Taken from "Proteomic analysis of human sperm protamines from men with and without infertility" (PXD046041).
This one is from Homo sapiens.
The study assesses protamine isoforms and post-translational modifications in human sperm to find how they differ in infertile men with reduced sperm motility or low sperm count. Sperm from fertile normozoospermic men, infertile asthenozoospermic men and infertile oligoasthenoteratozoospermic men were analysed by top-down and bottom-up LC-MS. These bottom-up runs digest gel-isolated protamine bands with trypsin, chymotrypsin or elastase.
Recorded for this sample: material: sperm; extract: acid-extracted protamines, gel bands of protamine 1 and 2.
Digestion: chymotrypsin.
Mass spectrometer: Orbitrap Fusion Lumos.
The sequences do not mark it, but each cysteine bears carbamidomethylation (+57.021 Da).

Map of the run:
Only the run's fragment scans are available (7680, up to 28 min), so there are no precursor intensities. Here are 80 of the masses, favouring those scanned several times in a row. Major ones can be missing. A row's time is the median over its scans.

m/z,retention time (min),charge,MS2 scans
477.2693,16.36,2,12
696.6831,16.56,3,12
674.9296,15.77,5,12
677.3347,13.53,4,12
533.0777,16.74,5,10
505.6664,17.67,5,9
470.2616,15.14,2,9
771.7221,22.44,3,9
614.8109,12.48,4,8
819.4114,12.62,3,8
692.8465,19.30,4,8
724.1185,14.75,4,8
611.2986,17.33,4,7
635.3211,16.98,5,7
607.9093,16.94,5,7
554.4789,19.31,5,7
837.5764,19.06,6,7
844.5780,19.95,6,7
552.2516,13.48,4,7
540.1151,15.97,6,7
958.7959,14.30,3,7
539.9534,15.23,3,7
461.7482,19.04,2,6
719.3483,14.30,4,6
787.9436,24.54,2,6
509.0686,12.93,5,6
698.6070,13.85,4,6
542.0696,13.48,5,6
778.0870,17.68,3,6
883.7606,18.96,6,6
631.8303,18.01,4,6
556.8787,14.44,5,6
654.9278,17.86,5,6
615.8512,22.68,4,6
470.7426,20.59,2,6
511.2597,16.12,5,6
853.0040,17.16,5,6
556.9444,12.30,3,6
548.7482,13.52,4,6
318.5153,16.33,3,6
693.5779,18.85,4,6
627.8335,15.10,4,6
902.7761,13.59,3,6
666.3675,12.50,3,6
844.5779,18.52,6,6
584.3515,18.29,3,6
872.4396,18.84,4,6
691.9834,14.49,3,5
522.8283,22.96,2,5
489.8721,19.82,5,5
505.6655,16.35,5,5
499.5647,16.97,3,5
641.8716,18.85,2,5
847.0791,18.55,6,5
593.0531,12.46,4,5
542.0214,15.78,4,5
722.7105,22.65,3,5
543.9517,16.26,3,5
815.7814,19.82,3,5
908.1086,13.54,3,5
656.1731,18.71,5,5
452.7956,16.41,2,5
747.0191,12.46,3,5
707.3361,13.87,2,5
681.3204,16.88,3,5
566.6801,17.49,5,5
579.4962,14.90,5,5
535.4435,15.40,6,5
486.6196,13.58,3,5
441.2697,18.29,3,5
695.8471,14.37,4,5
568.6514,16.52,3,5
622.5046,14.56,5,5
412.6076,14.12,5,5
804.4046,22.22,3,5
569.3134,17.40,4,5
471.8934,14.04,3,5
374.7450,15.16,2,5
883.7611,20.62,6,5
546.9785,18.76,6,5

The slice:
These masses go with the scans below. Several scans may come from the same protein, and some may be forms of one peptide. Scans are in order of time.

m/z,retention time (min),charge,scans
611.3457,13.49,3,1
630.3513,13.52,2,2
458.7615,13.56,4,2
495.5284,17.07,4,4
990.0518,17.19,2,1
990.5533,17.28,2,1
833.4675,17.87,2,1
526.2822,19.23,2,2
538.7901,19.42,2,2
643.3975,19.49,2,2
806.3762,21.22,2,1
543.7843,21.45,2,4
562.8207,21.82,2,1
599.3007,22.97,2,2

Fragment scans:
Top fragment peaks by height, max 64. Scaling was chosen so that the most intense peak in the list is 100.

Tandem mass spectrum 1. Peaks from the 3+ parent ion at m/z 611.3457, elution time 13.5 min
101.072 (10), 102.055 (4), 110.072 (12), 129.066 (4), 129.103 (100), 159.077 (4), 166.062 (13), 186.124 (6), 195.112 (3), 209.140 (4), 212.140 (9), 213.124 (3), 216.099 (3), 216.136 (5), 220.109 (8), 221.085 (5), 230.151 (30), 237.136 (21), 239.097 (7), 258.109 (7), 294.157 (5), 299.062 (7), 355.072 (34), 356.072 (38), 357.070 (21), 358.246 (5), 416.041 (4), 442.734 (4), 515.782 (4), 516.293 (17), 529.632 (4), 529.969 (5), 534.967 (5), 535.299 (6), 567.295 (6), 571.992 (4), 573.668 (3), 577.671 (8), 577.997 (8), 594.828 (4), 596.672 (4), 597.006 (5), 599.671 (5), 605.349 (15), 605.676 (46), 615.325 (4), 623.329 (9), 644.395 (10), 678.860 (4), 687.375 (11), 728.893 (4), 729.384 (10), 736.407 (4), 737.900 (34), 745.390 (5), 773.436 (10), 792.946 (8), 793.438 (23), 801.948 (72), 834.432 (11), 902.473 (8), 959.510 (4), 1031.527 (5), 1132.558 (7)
Proposed sequence: TKKTKLTEEEKNRLN (prob. 0.99)
Protein: Alpha-S2-casein (CSN1S2, P02663, Bos taurus), a common contaminant
Marked peaks:
101.072 10 unknown
102.055 4 imm E
110.072 12 unknown
129.066 4 unknown
129.103 100 unknown
159.077 4 unknown
166.062 13 unknown
186.124 6 unknown
195.112 3 unknown
209.140 4 unknown
212.140 9 b2-H2O
213.124 3 b2-NH3
216.099 3 unknown
216.136 5 unknown
220.109 8 unknown
221.085 5 unknown
230.151 30 b2
237.136 21 unknown
239.097 7 unknown
258.109 7 unknown
294.157 5 unknown
299.062 7 unknown
355.072 34 unknown
356.072 38 unknown
357.070 21 unknown
358.246 5 b3
416.041 4 unknown
442.734 4 y7-H2O++
515.782 4 unknown
516.293 17 y4
529.632 4 unknown
529.969 5 unknown
534.967 5 y13+++
535.299 6 y13+++ isotope
567.295 6 unknown
571.992 4 unknown
573.668 3 unknown
577.671 8 y14+++
577.997 8 y14+++ isotope
594.828 4 b10++
596.672 4 unknown
597.006 5 unknown
599.671 5 unknown
605.349 15 precursor-H2O+++
605.676 46 precursor-NH3+++
615.325 4 unknown
623.329 9 y10++
644.395 10 y5
678.860 4 y11-NH3++
687.375 11 y11++
728.893 4 y12-H2O++
729.384 10 y12-NH3++
736.407 4 unknown
737.900 34 y12++
745.390 5 unknown
773.436 10 y6
792.946 8 y13-H2O++
793.438 23 y13-NH3++
801.948 72 y13++
834.432 11 unknown
902.473 8 y7
959.510 4 unknown
1031.527 5 y8
1132.558 7 y9

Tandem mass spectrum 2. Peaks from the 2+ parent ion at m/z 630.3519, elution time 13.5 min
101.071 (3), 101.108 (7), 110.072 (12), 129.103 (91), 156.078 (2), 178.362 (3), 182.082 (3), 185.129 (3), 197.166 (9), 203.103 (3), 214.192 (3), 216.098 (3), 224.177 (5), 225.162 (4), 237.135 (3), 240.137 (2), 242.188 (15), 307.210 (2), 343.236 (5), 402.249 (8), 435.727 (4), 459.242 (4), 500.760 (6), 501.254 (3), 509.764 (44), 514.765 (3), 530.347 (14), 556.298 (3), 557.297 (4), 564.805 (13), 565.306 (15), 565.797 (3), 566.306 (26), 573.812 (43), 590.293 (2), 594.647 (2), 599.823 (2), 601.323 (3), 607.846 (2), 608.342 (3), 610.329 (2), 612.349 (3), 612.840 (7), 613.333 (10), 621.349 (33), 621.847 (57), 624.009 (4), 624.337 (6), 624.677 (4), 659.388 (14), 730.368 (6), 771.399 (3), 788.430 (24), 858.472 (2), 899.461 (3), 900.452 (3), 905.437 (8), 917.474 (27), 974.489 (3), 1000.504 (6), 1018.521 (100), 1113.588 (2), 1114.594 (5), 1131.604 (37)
Proposed sequence: KLTEEEKNRL (prob. 0.99)
Protein: Alpha-S2-casein (CSN1S2, P02663, Bos taurus), a common contaminant
Marked peaks:
101.071 3 unknown
101.108 7 a1
110.072 12 unknown
129.103 91 unknown
156.078 2 unknown
178.362 3 unknown
182.082 3 unknown
185.129 3 unknown
197.166 9 unknown
203.103 3 unknown
214.192 3 a2
216.098 3 unknown
224.177 5 b2-H2O
225.162 4 b2-NH3
237.135 3 unknown
240.137 2 unknown
242.188 15 b2
307.210 2 unknown
343.236 5 b3
402.249 8 y3
435.727 4 unknown
459.242 4 y7++
500.760 6 y8-H2O++
501.254 3 y8-NH3++
509.764 44 y8++
514.765 3 unknown
530.347 14 y4
556.298 3 b9-NH3++
557.297 4 y9-H2O++
564.805 13 b9++
565.306 15 b9++ isotope
565.797 3 unknown
566.306 26 y9++
573.812 43 unknown
590.293 2 unknown
594.647 2 unknown
599.823 2 unknown
601.323 3 b5
607.846 2 unknown
608.342 3 unknown
610.329 2 unknown
612.349 3 unknown
612.840 7 unknown
613.333 10 unknown
621.349 33 precursor-H2O++
621.847 57 precursor-NH3++
624.009 4 unknown
624.337 6 unknown
624.677 4 unknown
659.388 14 y5
730.368 6 b6
771.399 3 y6-NH3
788.430 24 y6
858.472 2 unknown
899.461 3 y7-H2O
900.452 3 y7-NH3
905.437 8 unknown
917.474 27 y7
974.489 3 unknown
1000.504 6 y8-H2O
1018.521 100 y8
1113.588 2 y9-H2O
1114.594 5 unknown
1131.604 37 y9

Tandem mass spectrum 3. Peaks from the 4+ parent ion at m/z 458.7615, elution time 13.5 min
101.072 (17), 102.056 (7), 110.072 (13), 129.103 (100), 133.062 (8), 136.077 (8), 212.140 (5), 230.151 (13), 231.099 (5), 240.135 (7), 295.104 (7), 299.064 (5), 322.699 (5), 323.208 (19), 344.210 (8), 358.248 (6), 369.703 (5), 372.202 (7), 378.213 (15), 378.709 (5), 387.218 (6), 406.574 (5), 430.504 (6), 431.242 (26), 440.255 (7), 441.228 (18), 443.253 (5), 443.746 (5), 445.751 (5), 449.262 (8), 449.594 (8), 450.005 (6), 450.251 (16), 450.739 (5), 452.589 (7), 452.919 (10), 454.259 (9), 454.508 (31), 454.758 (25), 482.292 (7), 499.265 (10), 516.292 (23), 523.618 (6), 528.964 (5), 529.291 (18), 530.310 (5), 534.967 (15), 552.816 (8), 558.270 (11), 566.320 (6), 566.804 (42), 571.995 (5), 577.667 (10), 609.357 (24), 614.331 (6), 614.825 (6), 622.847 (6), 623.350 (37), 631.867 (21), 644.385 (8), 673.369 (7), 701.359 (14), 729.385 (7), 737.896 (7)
The same neutral mass as scan 1, in a different charge state and at about the same time. Recurring here: that scan's b2, b3, y4, y5, y12++, y13+++ and y14+++.
Proposed sequence: TKKTKLTEEEKNRLN (prob. 0.99)
Protein: Alpha-S2-casein (CSN1S2, P02663, Bos taurus), a common contaminant
Marked peaks:
101.072 17 unknown
102.056 7 imm E
110.072 13 unknown
129.103 100 unknown
133.062 8 y1
136.077 8 unknown
212.140 5 b2-H2O
230.151 13 b2
231.099 5 unknown
240.135 7 unknown
295.104 7 unknown
299.064 5 unknown
322.699 5 y5++
323.208 19 unknown
344.210 8 unknown
358.248 6 b3
369.703 5 unknown
372.202 7 unknown
378.213 15 y6-H2O++
378.709 5 y6-NH3++
387.218 6 y6++
406.574 5 unknown
430.504 6 unknown
431.242 26 unknown
440.255 7 unknown
441.228 18 unknown
443.253 5 unknown
443.746 5 unknown
445.751 5 unknown
449.262 8 unknown
449.594 8 unknown
450.005 6 unknown
450.251 16 unknown
450.739 5 unknown
452.589 7 unknown
452.919 10 unknown
454.259 9 precursor-H2O++++
454.508 31 precursor-NH3++++
454.758 25 precursor-NH3++++ isotope
482.292 7 unknown
499.265 10 y4-NH3
516.292 23 y4
523.618 6 unknown
528.964 5 unknown
529.291 18 unknown
530.310 5 b9++
534.967 15 y13+++
552.816 8 unknown
558.270 11 y9-NH3++
566.320 6 unknown
566.804 42 unknown
571.995 5 unknown
577.667 10 y14+++
609.357 24 unknown
614.331 6 y10-H2O++
614.825 6 y10-NH3++
622.847 6 unknown
623.350 37 unknown
631.867 21 unknown
644.385 8 y5
673.369 7 unknown
701.359 14 unknown
729.385 7 y12-NH3++
737.896 7 y12++

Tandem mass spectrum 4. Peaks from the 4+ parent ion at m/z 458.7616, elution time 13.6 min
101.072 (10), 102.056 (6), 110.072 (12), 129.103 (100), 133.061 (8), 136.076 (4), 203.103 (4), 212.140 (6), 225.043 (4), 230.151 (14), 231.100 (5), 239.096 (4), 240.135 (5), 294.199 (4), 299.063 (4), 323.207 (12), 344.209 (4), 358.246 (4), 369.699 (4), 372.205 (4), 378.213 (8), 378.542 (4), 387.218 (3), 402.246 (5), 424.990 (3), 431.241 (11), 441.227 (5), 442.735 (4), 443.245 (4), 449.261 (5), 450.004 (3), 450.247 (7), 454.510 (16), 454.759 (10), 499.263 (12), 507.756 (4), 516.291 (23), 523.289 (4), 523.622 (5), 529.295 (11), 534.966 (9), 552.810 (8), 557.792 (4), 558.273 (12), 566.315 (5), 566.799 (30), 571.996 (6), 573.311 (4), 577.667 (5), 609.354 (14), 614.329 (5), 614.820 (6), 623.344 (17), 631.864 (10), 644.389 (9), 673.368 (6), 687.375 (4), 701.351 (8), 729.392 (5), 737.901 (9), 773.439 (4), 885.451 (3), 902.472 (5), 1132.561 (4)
Same precursor as scan 3 and at about the same time. Recurring here: scan 3's b3, y1, y4, y5, y6++, y12++, y13+++ and y14+++.
Proposed sequence: TKKTKLTEEEKNRLN (prob. 0.99)
Protein: Alpha-S2-casein (CSN1S2, P02663, Bos taurus), a common contaminant
Marked peaks:
101.072 10 unknown
102.056 6 imm E
110.072 12 unknown
129.103 100 unknown
133.061 8 y1
136.076 4 unknown
203.103 4 int(TE-CO)
212.140 6 b2-H2O
225.043 4 unknown
230.151 14 b2
231.100 5 int(TE)
239.096 4 unknown
240.135 5 unknown
294.199 4 b5++
299.063 4 unknown
323.207 12 unknown
344.209 4 unknown
358.246 4 b3
369.699 4 unknown
372.205 4 unknown
378.213 8 y6-H2O++
378.542 4 unknown
387.218 3 y6++
402.246 5 y3
424.990 3 unknown
431.241 11 unknown
441.227 5 unknown
442.735 4 y7-H2O++
443.245 4 unknown
449.261 5 unknown
450.004 3 unknown
450.247 7 unknown
454.510 16 precursor-NH3++++
454.759 10 precursor-NH3++++ isotope
499.263 12 y4-NH3
507.756 4 unknown
516.291 23 y4
523.289 4 unknown
523.622 5 unknown
529.295 11 unknown
534.966 9 y13+++
552.810 8 unknown
557.792 4 unknown
558.273 12 y9-NH3++
566.315 5 unknown
566.799 30 unknown
571.996 6 unknown
573.311 4 unknown
577.667 5 y14+++
609.354 14 unknown
614.329 5 y10-H2O++
614.820 6 y10-NH3++
623.344 17 unknown
631.864 10 unknown
644.389 9 y5
673.368 6 unknown
687.375 4 y11++
701.351 8 unknown
729.392 5 y12-NH3++
737.901 9 y12++
773.439 4 y6
885.451 3 y7-NH3
902.472 5 y7
1132.561 4 y9

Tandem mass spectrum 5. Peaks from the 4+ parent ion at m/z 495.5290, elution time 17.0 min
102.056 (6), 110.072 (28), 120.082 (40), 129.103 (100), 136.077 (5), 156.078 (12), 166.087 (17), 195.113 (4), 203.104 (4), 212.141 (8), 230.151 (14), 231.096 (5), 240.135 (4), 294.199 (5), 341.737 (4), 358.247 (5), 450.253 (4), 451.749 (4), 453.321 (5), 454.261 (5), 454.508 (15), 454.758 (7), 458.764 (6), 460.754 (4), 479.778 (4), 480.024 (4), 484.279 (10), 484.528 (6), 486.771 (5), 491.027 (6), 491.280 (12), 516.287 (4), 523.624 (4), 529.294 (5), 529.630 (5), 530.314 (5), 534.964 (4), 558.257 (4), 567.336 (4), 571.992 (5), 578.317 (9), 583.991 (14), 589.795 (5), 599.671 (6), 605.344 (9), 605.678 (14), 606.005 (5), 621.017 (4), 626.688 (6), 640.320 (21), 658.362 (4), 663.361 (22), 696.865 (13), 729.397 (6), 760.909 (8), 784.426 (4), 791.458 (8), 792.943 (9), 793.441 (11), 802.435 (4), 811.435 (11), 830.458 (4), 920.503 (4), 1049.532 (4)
Against scan 4, the neutral mass is about 147.07 Da heavier. The peaks in common include scan 4's b2, b3 and b5++. Shifted by that mass, divided by the ion's charge: that scan's y4 to 663.361 (y5 here), y5 to 791.458 (y6 here), y6 to 920.503 (y7 here), y6++ to 460.754 (y7++ here), y7 to 1049.532 (y8 here).
Proposed sequence: TKKTKLTEEEKNRLNF (prob. 0.99)
Protein: Alpha-S2-casein (CSN1S2, P02663, Bos taurus), a common contaminant
Marked peaks:
102.056 6 imm E
110.072 28 unknown
120.082 40 imm F
129.103 100 unknown
136.077 5 unknown
156.078 12 unknown
166.087 17 y1
195.113 4 unknown
203.104 4 int(TE-CO)
212.141 8 b2-H2O
230.151 14 b2
231.096 5 int(TE)
240.135 4 unknown
294.199 5 b5++
341.737 4 b6-H2O++
358.247 5 b3
450.253 4 unknown
451.749 4 y7-H2O++
453.321 5 unknown
454.261 5 unknown
454.508 15 unknown
454.758 7 unknown
458.764 6 unknown
460.754 4 y7++
479.778 4 unknown
480.024 4 unknown
484.279 10 unknown
484.528 6 unknown
486.771 5 unknown
491.027 6 precursor-H2O++++
491.280 12 precursor-NH3++++
516.287 4 unknown
523.624 4 unknown
529.294 5 unknown
529.630 5 b13+++
530.314 5 b9++
534.964 4 unknown
558.257 4 unknown
567.336 4 b14+++
571.992 5 unknown
578.317 9 unknown
583.991 14 y14+++
589.795 5 y9++
599.671 6 unknown
605.344 9 b15+++
605.678 14 b15+++ isotope
606.005 5 b15+++ 2nd isotope
621.017 4 unknown
626.688 6 y15+++
640.320 21 y10++
658.362 4 unknown
663.361 22 y5
696.865 13 y11++
729.397 6 unknown
760.909 8 y12++
784.426 4 unknown
791.458 8 y6
792.943 9 unknown
793.441 11 unknown
802.435 4 y13-H2O++
811.435 11 y13++
830.458 4 unknown
920.503 4 y7
1049.532 4 y8

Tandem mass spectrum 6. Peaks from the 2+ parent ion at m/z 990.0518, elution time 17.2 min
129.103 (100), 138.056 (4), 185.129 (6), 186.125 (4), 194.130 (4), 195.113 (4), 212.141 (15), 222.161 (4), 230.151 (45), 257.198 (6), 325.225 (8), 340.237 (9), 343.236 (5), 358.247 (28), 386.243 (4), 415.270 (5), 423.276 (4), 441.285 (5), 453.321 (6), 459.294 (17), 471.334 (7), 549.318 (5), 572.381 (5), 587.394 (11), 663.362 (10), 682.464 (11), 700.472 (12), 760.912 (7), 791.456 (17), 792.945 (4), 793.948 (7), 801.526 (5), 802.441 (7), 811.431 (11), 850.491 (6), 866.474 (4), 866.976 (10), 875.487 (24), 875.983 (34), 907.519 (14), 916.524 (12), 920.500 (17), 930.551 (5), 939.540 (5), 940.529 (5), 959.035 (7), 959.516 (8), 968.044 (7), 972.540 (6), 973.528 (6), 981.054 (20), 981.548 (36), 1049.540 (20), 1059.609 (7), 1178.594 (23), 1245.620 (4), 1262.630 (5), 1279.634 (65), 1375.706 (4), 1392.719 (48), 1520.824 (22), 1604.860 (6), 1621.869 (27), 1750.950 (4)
Same neutral mass as scan 5, at another charge and at about the same time. The peaks in common include scan 5's b2, b3, y5, y6, y7, y8, y12++ and y13++.
Proposed sequence: TKKTKLTEEEKNRLNF (prob. 0.99)
Protein: Alpha-S2-casein (CSN1S2, P02663, Bos taurus), a common contaminant
Marked peaks:
129.103 100 unknown
138.056 4 unknown
185.129 6 unknown
186.125 4 unknown
194.130 4 unknown
195.113 4 unknown
212.141 15 b2-H2O
222.161 4 unknown
230.151 45 b2
257.198 6 int(KK)
325.225 8 int(TKL-H2O)
340.237 9 b3-H2O
343.236 5 int(TKL)
358.247 28 b3
386.243 4 unknown
415.270 5 unknown
423.276 4 unknown
441.285 5 b4-H2O
453.321 6 unknown
459.294 17 b4
471.334 7 int(KTKL)
549.318 5 y4
572.381 5 unknown
587.394 11 b5
663.362 10 y5
682.464 11 b6-H2O
700.472 12 b6
760.912 7 y12++
791.456 17 y6
792.945 4 unknown
793.948 7 b13++
801.526 5 b7
802.441 7 y13-H2O++
811.431 11 y13++
850.491 6 b14++
866.474 4 y14-H2O++
866.976 10 y14-NH3++
875.487 24 y14++
875.983 34 y14++ isotope
907.519 14 b15++
916.524 12 unknown
920.500 17 y7
930.551 5 b8
939.540 5 y15++
940.529 5 unknown
959.035 7 unknown
959.516 8 unknown
968.044 7 unknown
972.540 6 unknown
973.528 6 unknown
981.054 20 precursor-H2O++
981.548 36 precursor-NH3++
1049.540 20 y8
1059.609 7 b9
1178.594 23 y9
1245.620 4 unknown
1262.630 5 y10-NH3
1279.634 65 y10
1375.706 4 y11-NH3
1392.719 48 y11
1520.824 22 y12
1604.860 6 y13-NH3
1621.869 27 y13
1750.950 4 unknown

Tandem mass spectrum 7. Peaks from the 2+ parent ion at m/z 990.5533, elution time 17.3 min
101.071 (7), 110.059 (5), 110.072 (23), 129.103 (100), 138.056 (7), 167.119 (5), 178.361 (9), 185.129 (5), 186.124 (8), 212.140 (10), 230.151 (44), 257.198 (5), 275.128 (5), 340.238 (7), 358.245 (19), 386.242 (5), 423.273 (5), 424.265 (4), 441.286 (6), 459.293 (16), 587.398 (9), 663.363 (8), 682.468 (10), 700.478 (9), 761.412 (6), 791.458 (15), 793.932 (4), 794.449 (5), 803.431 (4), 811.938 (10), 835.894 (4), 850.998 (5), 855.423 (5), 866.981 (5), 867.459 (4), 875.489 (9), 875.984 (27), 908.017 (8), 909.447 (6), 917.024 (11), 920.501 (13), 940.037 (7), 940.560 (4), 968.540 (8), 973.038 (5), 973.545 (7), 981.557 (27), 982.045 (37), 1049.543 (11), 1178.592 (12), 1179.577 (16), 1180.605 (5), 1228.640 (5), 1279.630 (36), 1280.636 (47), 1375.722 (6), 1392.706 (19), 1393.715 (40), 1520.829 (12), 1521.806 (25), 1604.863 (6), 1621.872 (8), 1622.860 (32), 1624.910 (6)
Proposed sequence: TKKTKLTEEEKNRLNF at M+1 (prob. 0.99)
Protein: Alpha-S2-casein (CSN1S2, P02663, Bos taurus), a common contaminant
Marked peaks:
101.071 7 unknown
110.059 5 unknown
110.072 23 unknown
129.103 100 unknown
138.056 7 unknown
167.119 5 unknown
178.361 9 unknown
185.129 5 unknown
186.124 8 unknown
212.140 10 b2-H2O
230.151 44 b2
257.198 5 unknown
275.128 5 unknown
340.238 7 b3-H2O
358.245 19 b3
386.242 5 unknown
423.273 5 unknown
424.265 4 unknown
441.286 6 b4-H2O
459.293 16 b4
587.398 9 b5
663.363 8 y5
682.468 10 b6-H2O
700.478 9 b6
761.412 6 unknown
791.458 15 y6
793.932 4 b13++
794.449 5 unknown
803.431 4 unknown
811.938 10 unknown
835.894 4 unknown
850.998 5 unknown
855.423 5 unknown
866.981 5 y14-NH3++
867.459 4 unknown
875.489 9 y14++
875.984 27 y14++ isotope
908.017 8 unknown
909.447 6 unknown
917.024 11 unknown
920.501 13 y7
940.037 7 unknown
940.560 4 unknown
968.540 8 unknown
973.038 5 unknown
973.545 7 unknown
981.557 27 precursor-NH3++
982.045 37 precursor-NH3++ isotope
1049.543 11 y8
1178.592 12 y9
1179.577 16 y9 isotope
1180.605 5 unknown
1228.640 5 unknown
1279.630 36 y10
1280.636 47 y10 isotope
1375.722 6 y11-NH3
1392.706 19 y11
1393.715 40 y11 isotope
1520.829 12 y12
1521.806 25 unknown
1604.863 6 y13-NH3
1621.872 8 y13
1622.860 32 y13 isotope
1624.910 6 unknown

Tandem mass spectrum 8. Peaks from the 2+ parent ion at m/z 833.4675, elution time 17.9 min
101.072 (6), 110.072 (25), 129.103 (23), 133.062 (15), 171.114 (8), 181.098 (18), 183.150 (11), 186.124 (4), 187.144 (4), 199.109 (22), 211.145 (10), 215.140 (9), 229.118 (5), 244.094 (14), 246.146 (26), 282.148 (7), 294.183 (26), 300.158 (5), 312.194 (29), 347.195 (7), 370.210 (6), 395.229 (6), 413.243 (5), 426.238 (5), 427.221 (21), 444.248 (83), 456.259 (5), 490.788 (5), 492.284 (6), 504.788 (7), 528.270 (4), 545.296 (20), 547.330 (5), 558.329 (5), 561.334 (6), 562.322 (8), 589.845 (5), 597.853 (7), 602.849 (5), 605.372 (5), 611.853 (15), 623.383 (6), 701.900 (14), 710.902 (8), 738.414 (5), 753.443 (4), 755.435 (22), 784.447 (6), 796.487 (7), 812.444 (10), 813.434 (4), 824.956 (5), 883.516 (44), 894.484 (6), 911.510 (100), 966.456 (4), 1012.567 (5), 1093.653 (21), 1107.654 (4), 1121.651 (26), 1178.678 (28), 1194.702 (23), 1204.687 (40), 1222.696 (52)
Proposed sequence: DQVKRNAVPITPTLN (prob. 0.99)
Protein: Alpha-S2-casein (CSN1S2, P02663, Bos taurus), a common contaminant
Marked peaks:
101.072 6 imm Q
110.072 25 unknown
129.103 23 unknown
133.062 15 y1
171.114 8 int(AV)
181.098 18 int(TP-H2O)
183.150 11 int(PI-CO)
186.124 4 unknown
187.144 4 int(IT-CO)
199.109 22 int(TP)
211.145 10 int(PI)
215.140 9 int(IT)
229.118 5 y2-NH3
244.094 14 b2
246.146 26 y2
282.148 7 int(TPT-H2O)
294.183 26 int(PIT-H2O)
300.158 5 int(TPT)
312.194 29 int(PIT)
347.195 7 y3
370.210 6 unknown
395.229 6 unknown
413.243 5 int(ITPT)
426.238 5 y4-H2O
427.221 21 y4-NH3
444.248 83 y4
456.259 5 b8++
490.788 5 unknown
492.284 6 unknown
504.788 7 b9++
528.270 4 y5-NH3
545.296 20 y5
547.330 5 unknown
558.329 5 unknown
561.334 6 b10++
562.322 8 unknown
589.845 5 unknown
597.853 7 unknown
602.849 5 b11-H2O++
605.372 5 unknown
611.853 15 b11++
623.383 6 int(PITPTL)
701.900 14 b13-H2O++
710.902 8 b13++
738.414 5 y7-NH3
753.443 4 unknown
755.435 22 y7
784.447 6 a7
796.487 7 unknown
812.444 10 b7
813.434 4 b7 isotope
824.956 5 precursor-NH3++
883.516 44 a8
894.484 6 b8-NH3
911.510 100 b8
966.456 4 unknown
1012.567 5 unknown
1093.653 21 a10
1107.654 4 unknown
1121.651 26 b10
1178.678 28 unknown
1194.702 23 a11
1204.687 40 b11-H2O
1222.696 52 b11

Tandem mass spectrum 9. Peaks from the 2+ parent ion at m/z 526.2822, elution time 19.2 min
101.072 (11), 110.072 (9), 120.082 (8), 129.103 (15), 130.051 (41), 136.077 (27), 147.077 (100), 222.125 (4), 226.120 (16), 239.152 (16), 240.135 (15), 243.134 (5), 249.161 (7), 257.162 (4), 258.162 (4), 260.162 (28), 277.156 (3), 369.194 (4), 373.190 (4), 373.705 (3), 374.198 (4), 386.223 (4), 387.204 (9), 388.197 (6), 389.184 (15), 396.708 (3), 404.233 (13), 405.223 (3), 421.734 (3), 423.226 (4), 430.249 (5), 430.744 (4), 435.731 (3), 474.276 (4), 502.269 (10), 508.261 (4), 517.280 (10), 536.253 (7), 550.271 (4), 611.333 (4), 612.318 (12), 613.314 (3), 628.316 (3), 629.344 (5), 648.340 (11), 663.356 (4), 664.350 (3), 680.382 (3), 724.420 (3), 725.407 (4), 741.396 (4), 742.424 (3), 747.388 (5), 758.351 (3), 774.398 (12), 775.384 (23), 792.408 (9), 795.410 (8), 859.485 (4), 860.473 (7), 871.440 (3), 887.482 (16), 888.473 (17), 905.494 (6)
Proposed sequence: QKFPQYLQ (prob. 0.99)
Protein: Alpha-S2-casein (CSN1S2, P02663, Bos taurus), a common contaminant
Marked peaks:
101.072 11 a1
110.072 9 unknown
120.082 8 imm F
129.103 15 unknown
130.051 41 y1-NH3
136.077 27 imm Y
147.077 100 y1
222.125 4 unknown
226.120 16 int(PQ)
239.152 16 b2-H2O
240.135 15 b2-NH3
243.134 5 y2-NH3
249.161 7 int(YL-CO)
257.162 4 b2
258.162 4 unknown
260.162 28 y2
277.156 3 int(YL)
369.194 4 unknown
373.190 4 int(FPQ)
373.705 3 unknown
374.198 4 unknown
386.223 4 b3-H2O
387.204 9 b3-NH3
388.197 6 b6-NH3++
389.184 15 int(PQY)
396.708 3 b6++
404.233 13 b3
405.223 3 unknown
421.734 3 unknown
423.226 4 y3
430.249 5 unknown
430.744 4 unknown
435.731 3 unknown
474.276 4 unknown
502.269 10 int(PQYL)
508.261 4 unknown
517.280 10 precursor-H2O++
536.253 7 int(FPQY)
550.271 4 unknown
611.333 4 b5-H2O
612.318 12 b5-NH3
613.314 3 b5-NH3 isotope
628.316 3 unknown
629.344 5 b5
648.340 11 y5
663.356 4 unknown
664.350 3 unknown
680.382 3 unknown
724.420 3 unknown
725.407 4 unknown
741.396 4 unknown
742.424 3 unknown
747.388 5 unknown
758.351 3 unknown
774.398 12 b6-H2O
775.384 23 b6-NH3
792.408 9 b6
795.410 8 y6
859.485 4 unknown
860.473 7 unknown
871.440 3 unknown
887.482 16 b7-H2O
888.473 17 b7-NH3
905.494 6 b7

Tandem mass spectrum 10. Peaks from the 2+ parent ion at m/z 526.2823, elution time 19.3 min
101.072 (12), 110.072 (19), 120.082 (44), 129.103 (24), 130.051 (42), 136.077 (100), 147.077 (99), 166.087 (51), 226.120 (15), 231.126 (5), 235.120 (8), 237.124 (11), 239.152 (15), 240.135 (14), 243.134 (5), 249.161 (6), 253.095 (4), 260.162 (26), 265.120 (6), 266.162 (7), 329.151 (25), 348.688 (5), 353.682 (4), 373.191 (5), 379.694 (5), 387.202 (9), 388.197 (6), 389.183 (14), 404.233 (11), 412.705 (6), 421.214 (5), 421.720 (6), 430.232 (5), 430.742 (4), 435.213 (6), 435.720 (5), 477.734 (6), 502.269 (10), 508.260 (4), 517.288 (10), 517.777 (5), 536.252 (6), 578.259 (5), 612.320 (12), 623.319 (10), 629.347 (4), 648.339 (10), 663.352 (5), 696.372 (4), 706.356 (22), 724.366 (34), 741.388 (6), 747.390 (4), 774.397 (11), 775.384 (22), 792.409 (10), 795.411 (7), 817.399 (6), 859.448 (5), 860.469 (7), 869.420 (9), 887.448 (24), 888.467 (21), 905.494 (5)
The same precursor as scan 9 and at about the same time. Shared peaks include scan 9's b3, b5, b6, b7, y1, y2, y5 and y6.
Proposed sequence: QKFPQYLQ (prob. 0.99)
Protein: Alpha-S2-casein (CSN1S2, P02663, Bos taurus), a common contaminant
Marked peaks:
101.072 12 a1
110.072 19 unknown
120.082 44 imm F
129.103 24 unknown
130.051 42 y1-NH3
136.077 100 imm Y
147.077 99 y1
166.087 51 unknown
226.120 15 int(PQ)
231.126 5 unknown
235.120 8 unknown
237.124 11 unknown
239.152 15 b2-H2O
240.135 14 b2-NH3
243.134 5 y2-NH3
249.161 6 unknown
253.095 4 unknown
260.162 26 y2
265.120 6 unknown
266.162 7 unknown
329.151 25 unknown
348.688 5 unknown
353.682 4 unknown
373.191 5 int(FPQ)
379.694 5 unknown
387.202 9 b3-NH3
388.197 6 b6-NH3++
389.183 14 int(PQY)
404.233 11 b3
412.705 6 unknown
421.214 5 unknown
421.720 6 unknown
430.232 5 unknown
430.742 4 unknown
435.213 6 unknown
435.720 5 unknown
477.734 6 unknown
502.269 10 int(PQYL)
508.260 4 unknown
517.288 10 unknown
517.777 5 precursor-NH3++
536.252 6 int(FPQY)
578.259 5 unknown
612.320 12 b5-NH3
623.319 10 unknown
629.347 4 b5
648.339 10 y5
663.352 5 unknown
696.372 4 unknown
706.356 22 unknown
724.366 34 unknown
741.388 6 unknown
747.390 4 unknown
774.397 11 b6-H2O
775.384 22 b6-NH3
792.409 10 b6
795.411 7 y6
817.399 6 unknown
859.448 5 unknown
860.469 7 unknown
869.420 9 unknown
887.448 24 unknown
888.467 21 b7-NH3
905.494 5 b7

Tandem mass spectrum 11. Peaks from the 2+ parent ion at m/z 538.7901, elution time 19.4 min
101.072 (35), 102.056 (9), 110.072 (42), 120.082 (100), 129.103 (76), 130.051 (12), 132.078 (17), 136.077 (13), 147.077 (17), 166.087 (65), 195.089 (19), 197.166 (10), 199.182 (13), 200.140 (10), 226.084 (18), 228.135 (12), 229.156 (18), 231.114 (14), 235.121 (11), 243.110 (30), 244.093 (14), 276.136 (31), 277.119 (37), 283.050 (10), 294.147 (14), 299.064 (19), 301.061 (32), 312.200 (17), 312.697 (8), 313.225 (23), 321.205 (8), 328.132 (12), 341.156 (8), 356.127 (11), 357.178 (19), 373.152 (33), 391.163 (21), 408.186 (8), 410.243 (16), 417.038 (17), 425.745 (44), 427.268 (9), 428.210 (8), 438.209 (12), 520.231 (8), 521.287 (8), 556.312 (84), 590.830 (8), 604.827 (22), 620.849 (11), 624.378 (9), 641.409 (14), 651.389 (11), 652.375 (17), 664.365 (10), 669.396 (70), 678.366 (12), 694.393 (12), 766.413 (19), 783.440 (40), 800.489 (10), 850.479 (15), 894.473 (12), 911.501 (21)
Proposed sequence: KALNEINQF (prob. 0.99)
Protein: Alpha-S2-casein (CSN1S2, P02663, Bos taurus), a common contaminant
Marked peaks:
101.072 35 imm Q
102.056 9 imm E
110.072 42 unknown
120.082 100 imm F
129.103 76 unknown
130.051 12 unknown
132.078 17 unknown
136.077 13 unknown
147.077 17 unknown
166.087 65 y1
195.089 19 unknown
197.166 10 unknown
199.182 13 unknown
200.140 10 b2
226.084 18 int(NE-H2O)
228.135 12 int(LN)
229.156 18 unknown
231.114 14 unknown
235.121 11 unknown
243.110 30 int(NQ)
244.093 14 int(NE)
276.136 31 y2-H2O
277.119 37 y2-NH3
283.050 10 unknown
294.147 14 y2
299.064 19 unknown
301.061 32 unknown
312.200 17 unknown
312.697 8 unknown
313.225 23 b3
321.205 8 unknown
328.132 12 unknown
341.156 8 unknown
356.127 11 unknown
357.178 19 int(LNE)
373.152 33 unknown
391.163 21 y3-NH3
408.186 8 y3
410.243 16 b4-NH3
417.038 17 unknown
425.745 44 unknown
427.268 9 b4
428.210 8 int(ALNE)
438.209 12 unknown
520.231 8 unknown
521.287 8 unknown
556.312 84 b5
590.830 8 unknown
604.827 22 unknown
620.849 11 unknown
624.378 9 unknown
641.409 14 a6
651.389 11 b6-H2O
652.375 17 b6-NH3
664.365 10 unknown
669.396 70 b6
678.366 12 unknown
694.393 12 unknown
766.413 19 b7-NH3
783.440 40 b7
800.489 10 unknown
850.479 15 unknown
894.473 12 b8-NH3
911.501 21 b8

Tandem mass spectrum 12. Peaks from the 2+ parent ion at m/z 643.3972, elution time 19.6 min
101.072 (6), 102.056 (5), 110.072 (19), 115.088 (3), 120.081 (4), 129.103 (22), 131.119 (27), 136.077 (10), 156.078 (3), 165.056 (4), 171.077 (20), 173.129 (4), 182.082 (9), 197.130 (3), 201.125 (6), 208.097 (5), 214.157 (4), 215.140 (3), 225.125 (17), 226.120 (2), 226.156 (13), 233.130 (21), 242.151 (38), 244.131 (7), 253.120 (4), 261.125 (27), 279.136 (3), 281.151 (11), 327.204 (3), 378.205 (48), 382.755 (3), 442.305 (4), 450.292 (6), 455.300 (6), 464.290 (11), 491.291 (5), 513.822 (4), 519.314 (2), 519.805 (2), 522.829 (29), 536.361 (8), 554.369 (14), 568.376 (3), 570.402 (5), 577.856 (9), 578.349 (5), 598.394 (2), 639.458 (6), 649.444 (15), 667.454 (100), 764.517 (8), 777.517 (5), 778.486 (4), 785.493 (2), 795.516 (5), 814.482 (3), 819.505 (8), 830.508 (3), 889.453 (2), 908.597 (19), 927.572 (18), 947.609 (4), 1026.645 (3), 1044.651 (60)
Proposed sequence: IQPKTKVIPYV (prob. 0.99)
Protein: Alpha-S2-casein (CSN1S2, P02663, Bos taurus), a common contaminant
Marked peaks:
101.072 6 imm Q
102.056 5 unknown
110.072 19 unknown
115.088 3 unknown
120.081 4 unknown
129.103 22 unknown
131.119 27 unknown
136.077 10 imm Y
156.078 3 unknown
165.056 4 unknown
171.077 20 unknown
173.129 4 unknown
182.082 9 unknown
197.130 3 unknown
201.125 6 unknown
208.097 5 unknown
214.157 4 a2
215.140 3 unknown
225.125 17 b2-NH3
226.120 2 unknown
226.156 13 unknown
233.130 21 unknown
242.151 38 b2
244.131 7 unknown
253.120 4 unknown
261.125 27 unknown
279.136 3 unknown
281.151 11 y2
327.204 3 int(PKT)
378.205 48 y3
382.755 3 unknown
442.305 4 int(TKVI)
450.292 6 unknown
455.300 6 int(PKTK)
464.290 11 unknown
491.291 5 y4
513.822 4 y9-H2O++
519.314 2 unknown
519.805 2 unknown
522.829 29 y9++
536.361 8 unknown
554.369 14 int(PKTKV)
568.376 3 unknown
570.402 5 unknown
577.856 9 y10-H2O++
578.349 5 y10-NH3++
598.394 2 unknown
639.458 6 unknown
649.444 15 unknown
667.454 100 int(PKTKVI)
764.517 8 unknown
777.517 5 unknown
778.486 4 b7-NH3
785.493 2 unknown
795.516 5 b7
814.482 3 unknown
819.505 8 y7
830.508 3 unknown
889.453 2 unknown
908.597 19 b8
927.572 18 unknown
947.609 4 unknown
1026.645 3 y9-H2O
1044.651 60 y9

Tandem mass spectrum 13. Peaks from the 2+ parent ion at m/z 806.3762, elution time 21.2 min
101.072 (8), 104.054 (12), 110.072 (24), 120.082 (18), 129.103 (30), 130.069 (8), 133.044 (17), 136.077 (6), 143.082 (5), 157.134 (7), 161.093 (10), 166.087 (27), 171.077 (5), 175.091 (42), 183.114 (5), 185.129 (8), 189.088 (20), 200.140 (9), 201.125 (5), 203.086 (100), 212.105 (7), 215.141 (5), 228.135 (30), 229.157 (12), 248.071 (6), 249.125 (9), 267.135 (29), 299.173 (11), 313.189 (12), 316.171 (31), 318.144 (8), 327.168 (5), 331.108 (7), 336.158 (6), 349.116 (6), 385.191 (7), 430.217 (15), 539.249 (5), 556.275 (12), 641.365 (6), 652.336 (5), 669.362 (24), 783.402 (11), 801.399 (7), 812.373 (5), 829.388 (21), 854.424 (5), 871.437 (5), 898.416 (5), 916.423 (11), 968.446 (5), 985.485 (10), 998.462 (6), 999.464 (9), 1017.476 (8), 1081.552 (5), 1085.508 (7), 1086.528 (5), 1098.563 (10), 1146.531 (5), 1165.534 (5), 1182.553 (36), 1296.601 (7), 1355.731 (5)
Proposed sequence: MAINPSKENLCSTF (prob. 0.99)
Protein: Alpha-S2-casein (CSN1S2, P02663, Bos taurus), a common contaminant
Marked peaks:
101.072 8 unknown
104.054 12 imm M
110.072 24 unknown
120.082 18 imm F
129.103 30 unknown
130.069 8 unknown
133.044 17 imm C(cam)
136.077 6 unknown
143.082 5 unknown
157.134 7 int(AI-CO)
161.093 10 int(ST-CO)
166.087 27 y1
171.077 5 int(ST-H2O)
175.091 42 a2
183.114 5 unknown
185.129 8 int(AI)
189.088 20 int(ST)
200.140 9 int(IN-CO)
201.125 5 unknown
203.086 100 b2
212.105 7 int(NP)
215.141 5 unknown
228.135 30 int(IN)
229.157 12 unknown
248.071 6 int(CS)
249.125 9 y2-H2O
267.135 29 y2
299.173 11 int(AIN)
313.189 12 int(PSK)
316.171 31 b3
318.144 8 unknown
327.168 5 unknown
331.108 7 int(CST-H2O)
336.158 6 y3-H2O
349.116 6 int(CST)
385.191 7 unknown
430.217 15 b4
539.249 5 unknown
556.275 12 int(PSKEN)
641.365 6 unknown
652.336 5 unknown
669.362 24 int(PSKENL)
783.402 11 unknown
801.399 7 unknown
812.373 5 unknown
829.388 21 unknown
854.424 5 b8-NH3
871.437 5 b8
898.416 5 unknown
916.423 11 unknown
968.446 5 b9-NH3
985.485 10 b9
998.462 6 y8
999.464 9 unknown
1017.476 8 unknown
1081.552 5 b10-NH3
1085.508 7 y9
1086.528 5 y9 isotope
1098.563 10 b10
1146.531 5 unknown
1165.534 5 y10-NH3
1182.553 36 y10
1296.601 7 y11
1355.731 5 unknown

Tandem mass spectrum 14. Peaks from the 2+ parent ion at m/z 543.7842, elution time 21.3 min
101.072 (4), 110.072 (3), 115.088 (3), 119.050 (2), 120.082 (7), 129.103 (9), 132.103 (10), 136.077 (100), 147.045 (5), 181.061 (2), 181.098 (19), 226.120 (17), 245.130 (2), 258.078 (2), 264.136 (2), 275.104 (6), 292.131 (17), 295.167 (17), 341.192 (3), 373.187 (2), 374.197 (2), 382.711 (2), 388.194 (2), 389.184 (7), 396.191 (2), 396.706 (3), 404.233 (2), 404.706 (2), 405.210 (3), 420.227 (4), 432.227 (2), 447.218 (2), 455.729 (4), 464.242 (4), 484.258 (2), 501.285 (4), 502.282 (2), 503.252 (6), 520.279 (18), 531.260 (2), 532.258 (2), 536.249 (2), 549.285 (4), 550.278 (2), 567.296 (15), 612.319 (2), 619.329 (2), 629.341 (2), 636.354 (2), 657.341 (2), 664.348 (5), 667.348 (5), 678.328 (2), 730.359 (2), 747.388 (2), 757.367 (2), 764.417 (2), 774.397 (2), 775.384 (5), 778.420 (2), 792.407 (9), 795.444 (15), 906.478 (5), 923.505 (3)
Proposed sequence: YQKFPQYL (prob. 0.98)
Protein: Alpha-S2-casein (CSN1S2, P02663, Bos taurus), a common contaminant
Marked peaks:
101.072 4 imm Q
110.072 3 unknown
115.088 3 unknown
119.050 2 unknown
120.082 7 imm F
129.103 9 unknown
132.103 10 y1
136.077 100 imm Y
147.045 5 unknown
181.061 2 unknown
181.098 19 unknown
226.120 17 int(PQ)
245.130 2 int(FP)
258.078 2 unknown
264.136 2 a2
275.104 6 b2-NH3
292.131 17 b2
295.167 17 y2
341.192 3 unknown
373.187 2 int(FPQ)
374.197 2 unknown
382.711 2 unknown
388.194 2 b6-NH3++
389.184 7 int(PQY)
396.191 2 unknown
396.706 3 b6++
404.233 2 int(QKF)
404.706 2 unknown
405.210 3 y3-H2O
420.227 4 b3
432.227 2 unknown
447.218 2 unknown
455.729 4 unknown
464.242 4 unknown
484.258 2 unknown
501.285 4 int(QKFP)
502.282 2 int(QKFP) isotope
503.252 6 y4-NH3
520.279 18 y4
531.260 2 unknown
532.258 2 unknown
536.249 2 int(FPQY)
549.285 4 b4-H2O
550.278 2 unknown
567.296 15 b4
612.319 2 unknown
619.329 2 unknown
629.341 2 unknown
636.354 2 a5
657.341 2 unknown
664.348 5 b5
667.348 5 y5
678.328 2 unknown
730.359 2 unknown
747.388 2 unknown
757.367 2 unknown
764.417 2 a6
774.397 2 b6-H2O
775.384 5 b6-NH3
778.420 2 y6-NH3
792.407 9 b6
795.444 15 y6
906.478 5 y7-NH3
923.505 3 y7

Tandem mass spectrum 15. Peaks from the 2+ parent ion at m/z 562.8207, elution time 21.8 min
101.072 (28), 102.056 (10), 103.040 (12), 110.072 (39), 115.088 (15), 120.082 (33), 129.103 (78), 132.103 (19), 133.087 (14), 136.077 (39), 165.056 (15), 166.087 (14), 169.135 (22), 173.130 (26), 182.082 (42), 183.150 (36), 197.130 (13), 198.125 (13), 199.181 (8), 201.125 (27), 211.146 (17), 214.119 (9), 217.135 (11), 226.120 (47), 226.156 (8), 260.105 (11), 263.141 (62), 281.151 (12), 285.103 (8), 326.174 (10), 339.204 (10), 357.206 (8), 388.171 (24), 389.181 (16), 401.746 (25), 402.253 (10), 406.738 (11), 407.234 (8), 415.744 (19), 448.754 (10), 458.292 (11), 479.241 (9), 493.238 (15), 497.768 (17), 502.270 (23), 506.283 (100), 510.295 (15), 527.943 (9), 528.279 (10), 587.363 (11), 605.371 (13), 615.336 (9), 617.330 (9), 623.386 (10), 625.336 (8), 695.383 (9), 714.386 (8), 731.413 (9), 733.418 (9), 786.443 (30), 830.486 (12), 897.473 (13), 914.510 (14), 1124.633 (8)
Proposed sequence: LPQYLKTVY (prob. 0.99)
Protein: Alpha-S2-casein (CSN1S2, P02663, Bos taurus), a common contaminant
Marked peaks:
101.072 28 imm Q
102.056 10 unknown
103.040 12 unknown
110.072 39 unknown
115.088 15 unknown
120.082 33 unknown
129.103 78 unknown
132.103 19 unknown
133.087 14 unknown
136.077 39 imm Y
165.056 15 unknown
166.087 14 unknown
169.135 22 unknown
173.130 26 unknown
182.082 42 y1
183.150 36 a2
197.130 13 unknown
198.125 13 unknown
199.181 8 unknown
201.125 27 unknown
211.146 17 b2
214.119 9 unknown
217.135 11 unknown
226.120 47 unknown
226.156 8 unknown
260.105 11 unknown
263.141 62 y2-H2O
281.151 12 y2
285.103 8 unknown
326.174 10 unknown
339.204 10 b3
357.206 8 unknown
388.171 24 unknown
389.181 16 int(PQY)
401.746 25 unknown
402.253 10 unknown
406.738 11 unknown
407.234 8 unknown
415.744 19 unknown
448.754 10 y7-H2O++
458.292 11 unknown
479.241 9 unknown
493.238 15 unknown
497.768 17 y8-NH3++
502.270 23 b4
506.283 100 y8++
510.295 15 y4
527.943 9 unknown
528.279 10 unknown
587.363 11 unknown
605.371 13 y5-H2O
615.336 9 unknown
617.330 9 unknown
623.386 10 y5
625.336 8 unknown
695.383 9 unknown
714.386 8 unknown
731.413 9 int(PQYLKT)
733.418 9 unknown
786.443 30 y6
830.486 12 unknown
897.473 13 y7-NH3
914.510 14 y7
1124.633 8 precursor

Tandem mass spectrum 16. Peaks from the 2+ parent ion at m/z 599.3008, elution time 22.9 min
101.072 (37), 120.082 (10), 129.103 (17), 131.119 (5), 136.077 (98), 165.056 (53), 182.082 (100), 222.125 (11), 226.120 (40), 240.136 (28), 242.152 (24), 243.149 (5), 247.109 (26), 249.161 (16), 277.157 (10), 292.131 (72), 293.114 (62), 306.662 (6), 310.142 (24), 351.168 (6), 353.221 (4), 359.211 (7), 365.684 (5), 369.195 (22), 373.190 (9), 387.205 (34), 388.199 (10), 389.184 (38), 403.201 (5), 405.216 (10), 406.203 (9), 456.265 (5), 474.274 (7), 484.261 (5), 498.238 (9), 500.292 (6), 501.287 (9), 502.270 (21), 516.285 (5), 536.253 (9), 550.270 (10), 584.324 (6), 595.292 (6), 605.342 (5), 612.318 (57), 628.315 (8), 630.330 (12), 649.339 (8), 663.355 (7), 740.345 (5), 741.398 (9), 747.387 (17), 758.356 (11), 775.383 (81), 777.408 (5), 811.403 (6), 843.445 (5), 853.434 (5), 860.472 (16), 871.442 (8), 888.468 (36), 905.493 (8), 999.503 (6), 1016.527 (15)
Proposed sequence: [Gln->pyro-Glu]-QKFPQYLQY (prob. 0.98)
Protein: Alpha-S2-casein (CSN1S2, P02663, Bos taurus), a common contaminant
Marked peaks:
101.072 37 imm Q
120.082 10 imm F
129.103 17 unknown
131.119 5 unknown
136.077 98 imm Y
165.056 53 unknown
182.082 100 y1
222.125 11 b2-H2O
226.120 40 int(PQ)
240.136 28 b2
242.152 24 int(LQ)
243.149 5 unknown
247.109 26 unknown
249.161 16 int(YL-CO)
277.157 10 int(YL)
292.131 72 y2-H2O
293.114 62 y2-NH3
306.662 6 b5++
310.142 24 y2
351.168 6 unknown
353.221 4 unknown
359.211 7 a3
365.684 5 unknown
369.195 22 b3-H2O
373.190 9 int(FPQ)
387.205 34 b3
388.199 10 b6++
389.184 38 int(PQY)
403.201 5 unknown
405.216 10 y3-H2O
406.203 9 y3-NH3
456.265 5 a4
474.274 7 unknown
484.261 5 b4
498.238 9 unknown
500.292 6 unknown
501.287 9 int(KFPQ)
502.270 21 int(PQYL)
516.285 5 unknown
536.253 9 int(FPQY)
550.270 10 unknown
584.324 6 a5
595.292 6 b5-NH3
605.342 5 unknown
612.318 57 b5
628.315 8 unknown
630.330 12 int(PQYLQ)
649.339 8 unknown
663.355 7 unknown
740.345 5 unknown
741.398 9 unknown
747.387 17 a6
758.356 11 b6-NH3
775.383 81 b6
777.408 5 unknown
811.403 6 y6
843.445 5 unknown
853.434 5 unknown
860.472 16 a7
871.442 8 b7-NH3
888.468 36 b7
905.493 8 unknown
999.503 6 b8-NH3
1016.527 15 b8

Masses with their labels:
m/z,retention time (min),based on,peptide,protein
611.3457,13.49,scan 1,TKKTKLTEEEKNRLN,"CSN1S2 of Bos taurus, a contaminant"
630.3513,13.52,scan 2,KLTEEEKNRL,"CSN1S2 of Bos taurus, a contaminant"
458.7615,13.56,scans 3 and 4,TKKTKLTEEEKNRLN,"CSN1S2 of Bos taurus, a contaminant"
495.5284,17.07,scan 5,TKKTKLTEEEKNRLNF,"CSN1S2 of Bos taurus, a contaminant"
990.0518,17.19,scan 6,TKKTKLTEEEKNRLNF,"CSN1S2 of Bos taurus, a contaminant"
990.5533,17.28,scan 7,TKKTKLTEEEKNRLNF at M+1,"CSN1S2 of Bos taurus, a contaminant"
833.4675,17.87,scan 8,DQVKRNAVPITPTLN,"CSN1S2 of Bos taurus, a contaminant"
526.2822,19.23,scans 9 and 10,QKFPQYLQ,"CSN1S2 of Bos taurus, a contaminant"
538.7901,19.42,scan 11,KALNEINQF,"CSN1S2 of Bos taurus, a contaminant"
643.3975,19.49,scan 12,IQPKTKVIPYV,"CSN1S2 of Bos taurus, a contaminant"
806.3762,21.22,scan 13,MAINPSKENLCSTF,"CSN1S2 of Bos taurus, a contaminant"
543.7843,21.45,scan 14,YQKFPQYL,"CSN1S2 of Bos taurus, a contaminant"
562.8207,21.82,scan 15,LPQYLKTVY,"CSN1S2 of Bos taurus, a contaminant"
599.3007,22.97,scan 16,[Gln->pyro-Glu]-QKFPQYLQY,"CSN1S2 of Bos taurus, a contaminant"

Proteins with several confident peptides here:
- Scans 1, 2, 3, 4, 5, 6, 7, 8, 9, 10, 11, 12, 13, 14, 15 and 16: 11 peptides of Alpha-S2-casein (CSN1S2, P02663, Bos taurus), a common contaminant. These scans cover residues 41-54, 95-113, 125-139, 163-178, 191-199 and 209-219 of its 222 residues.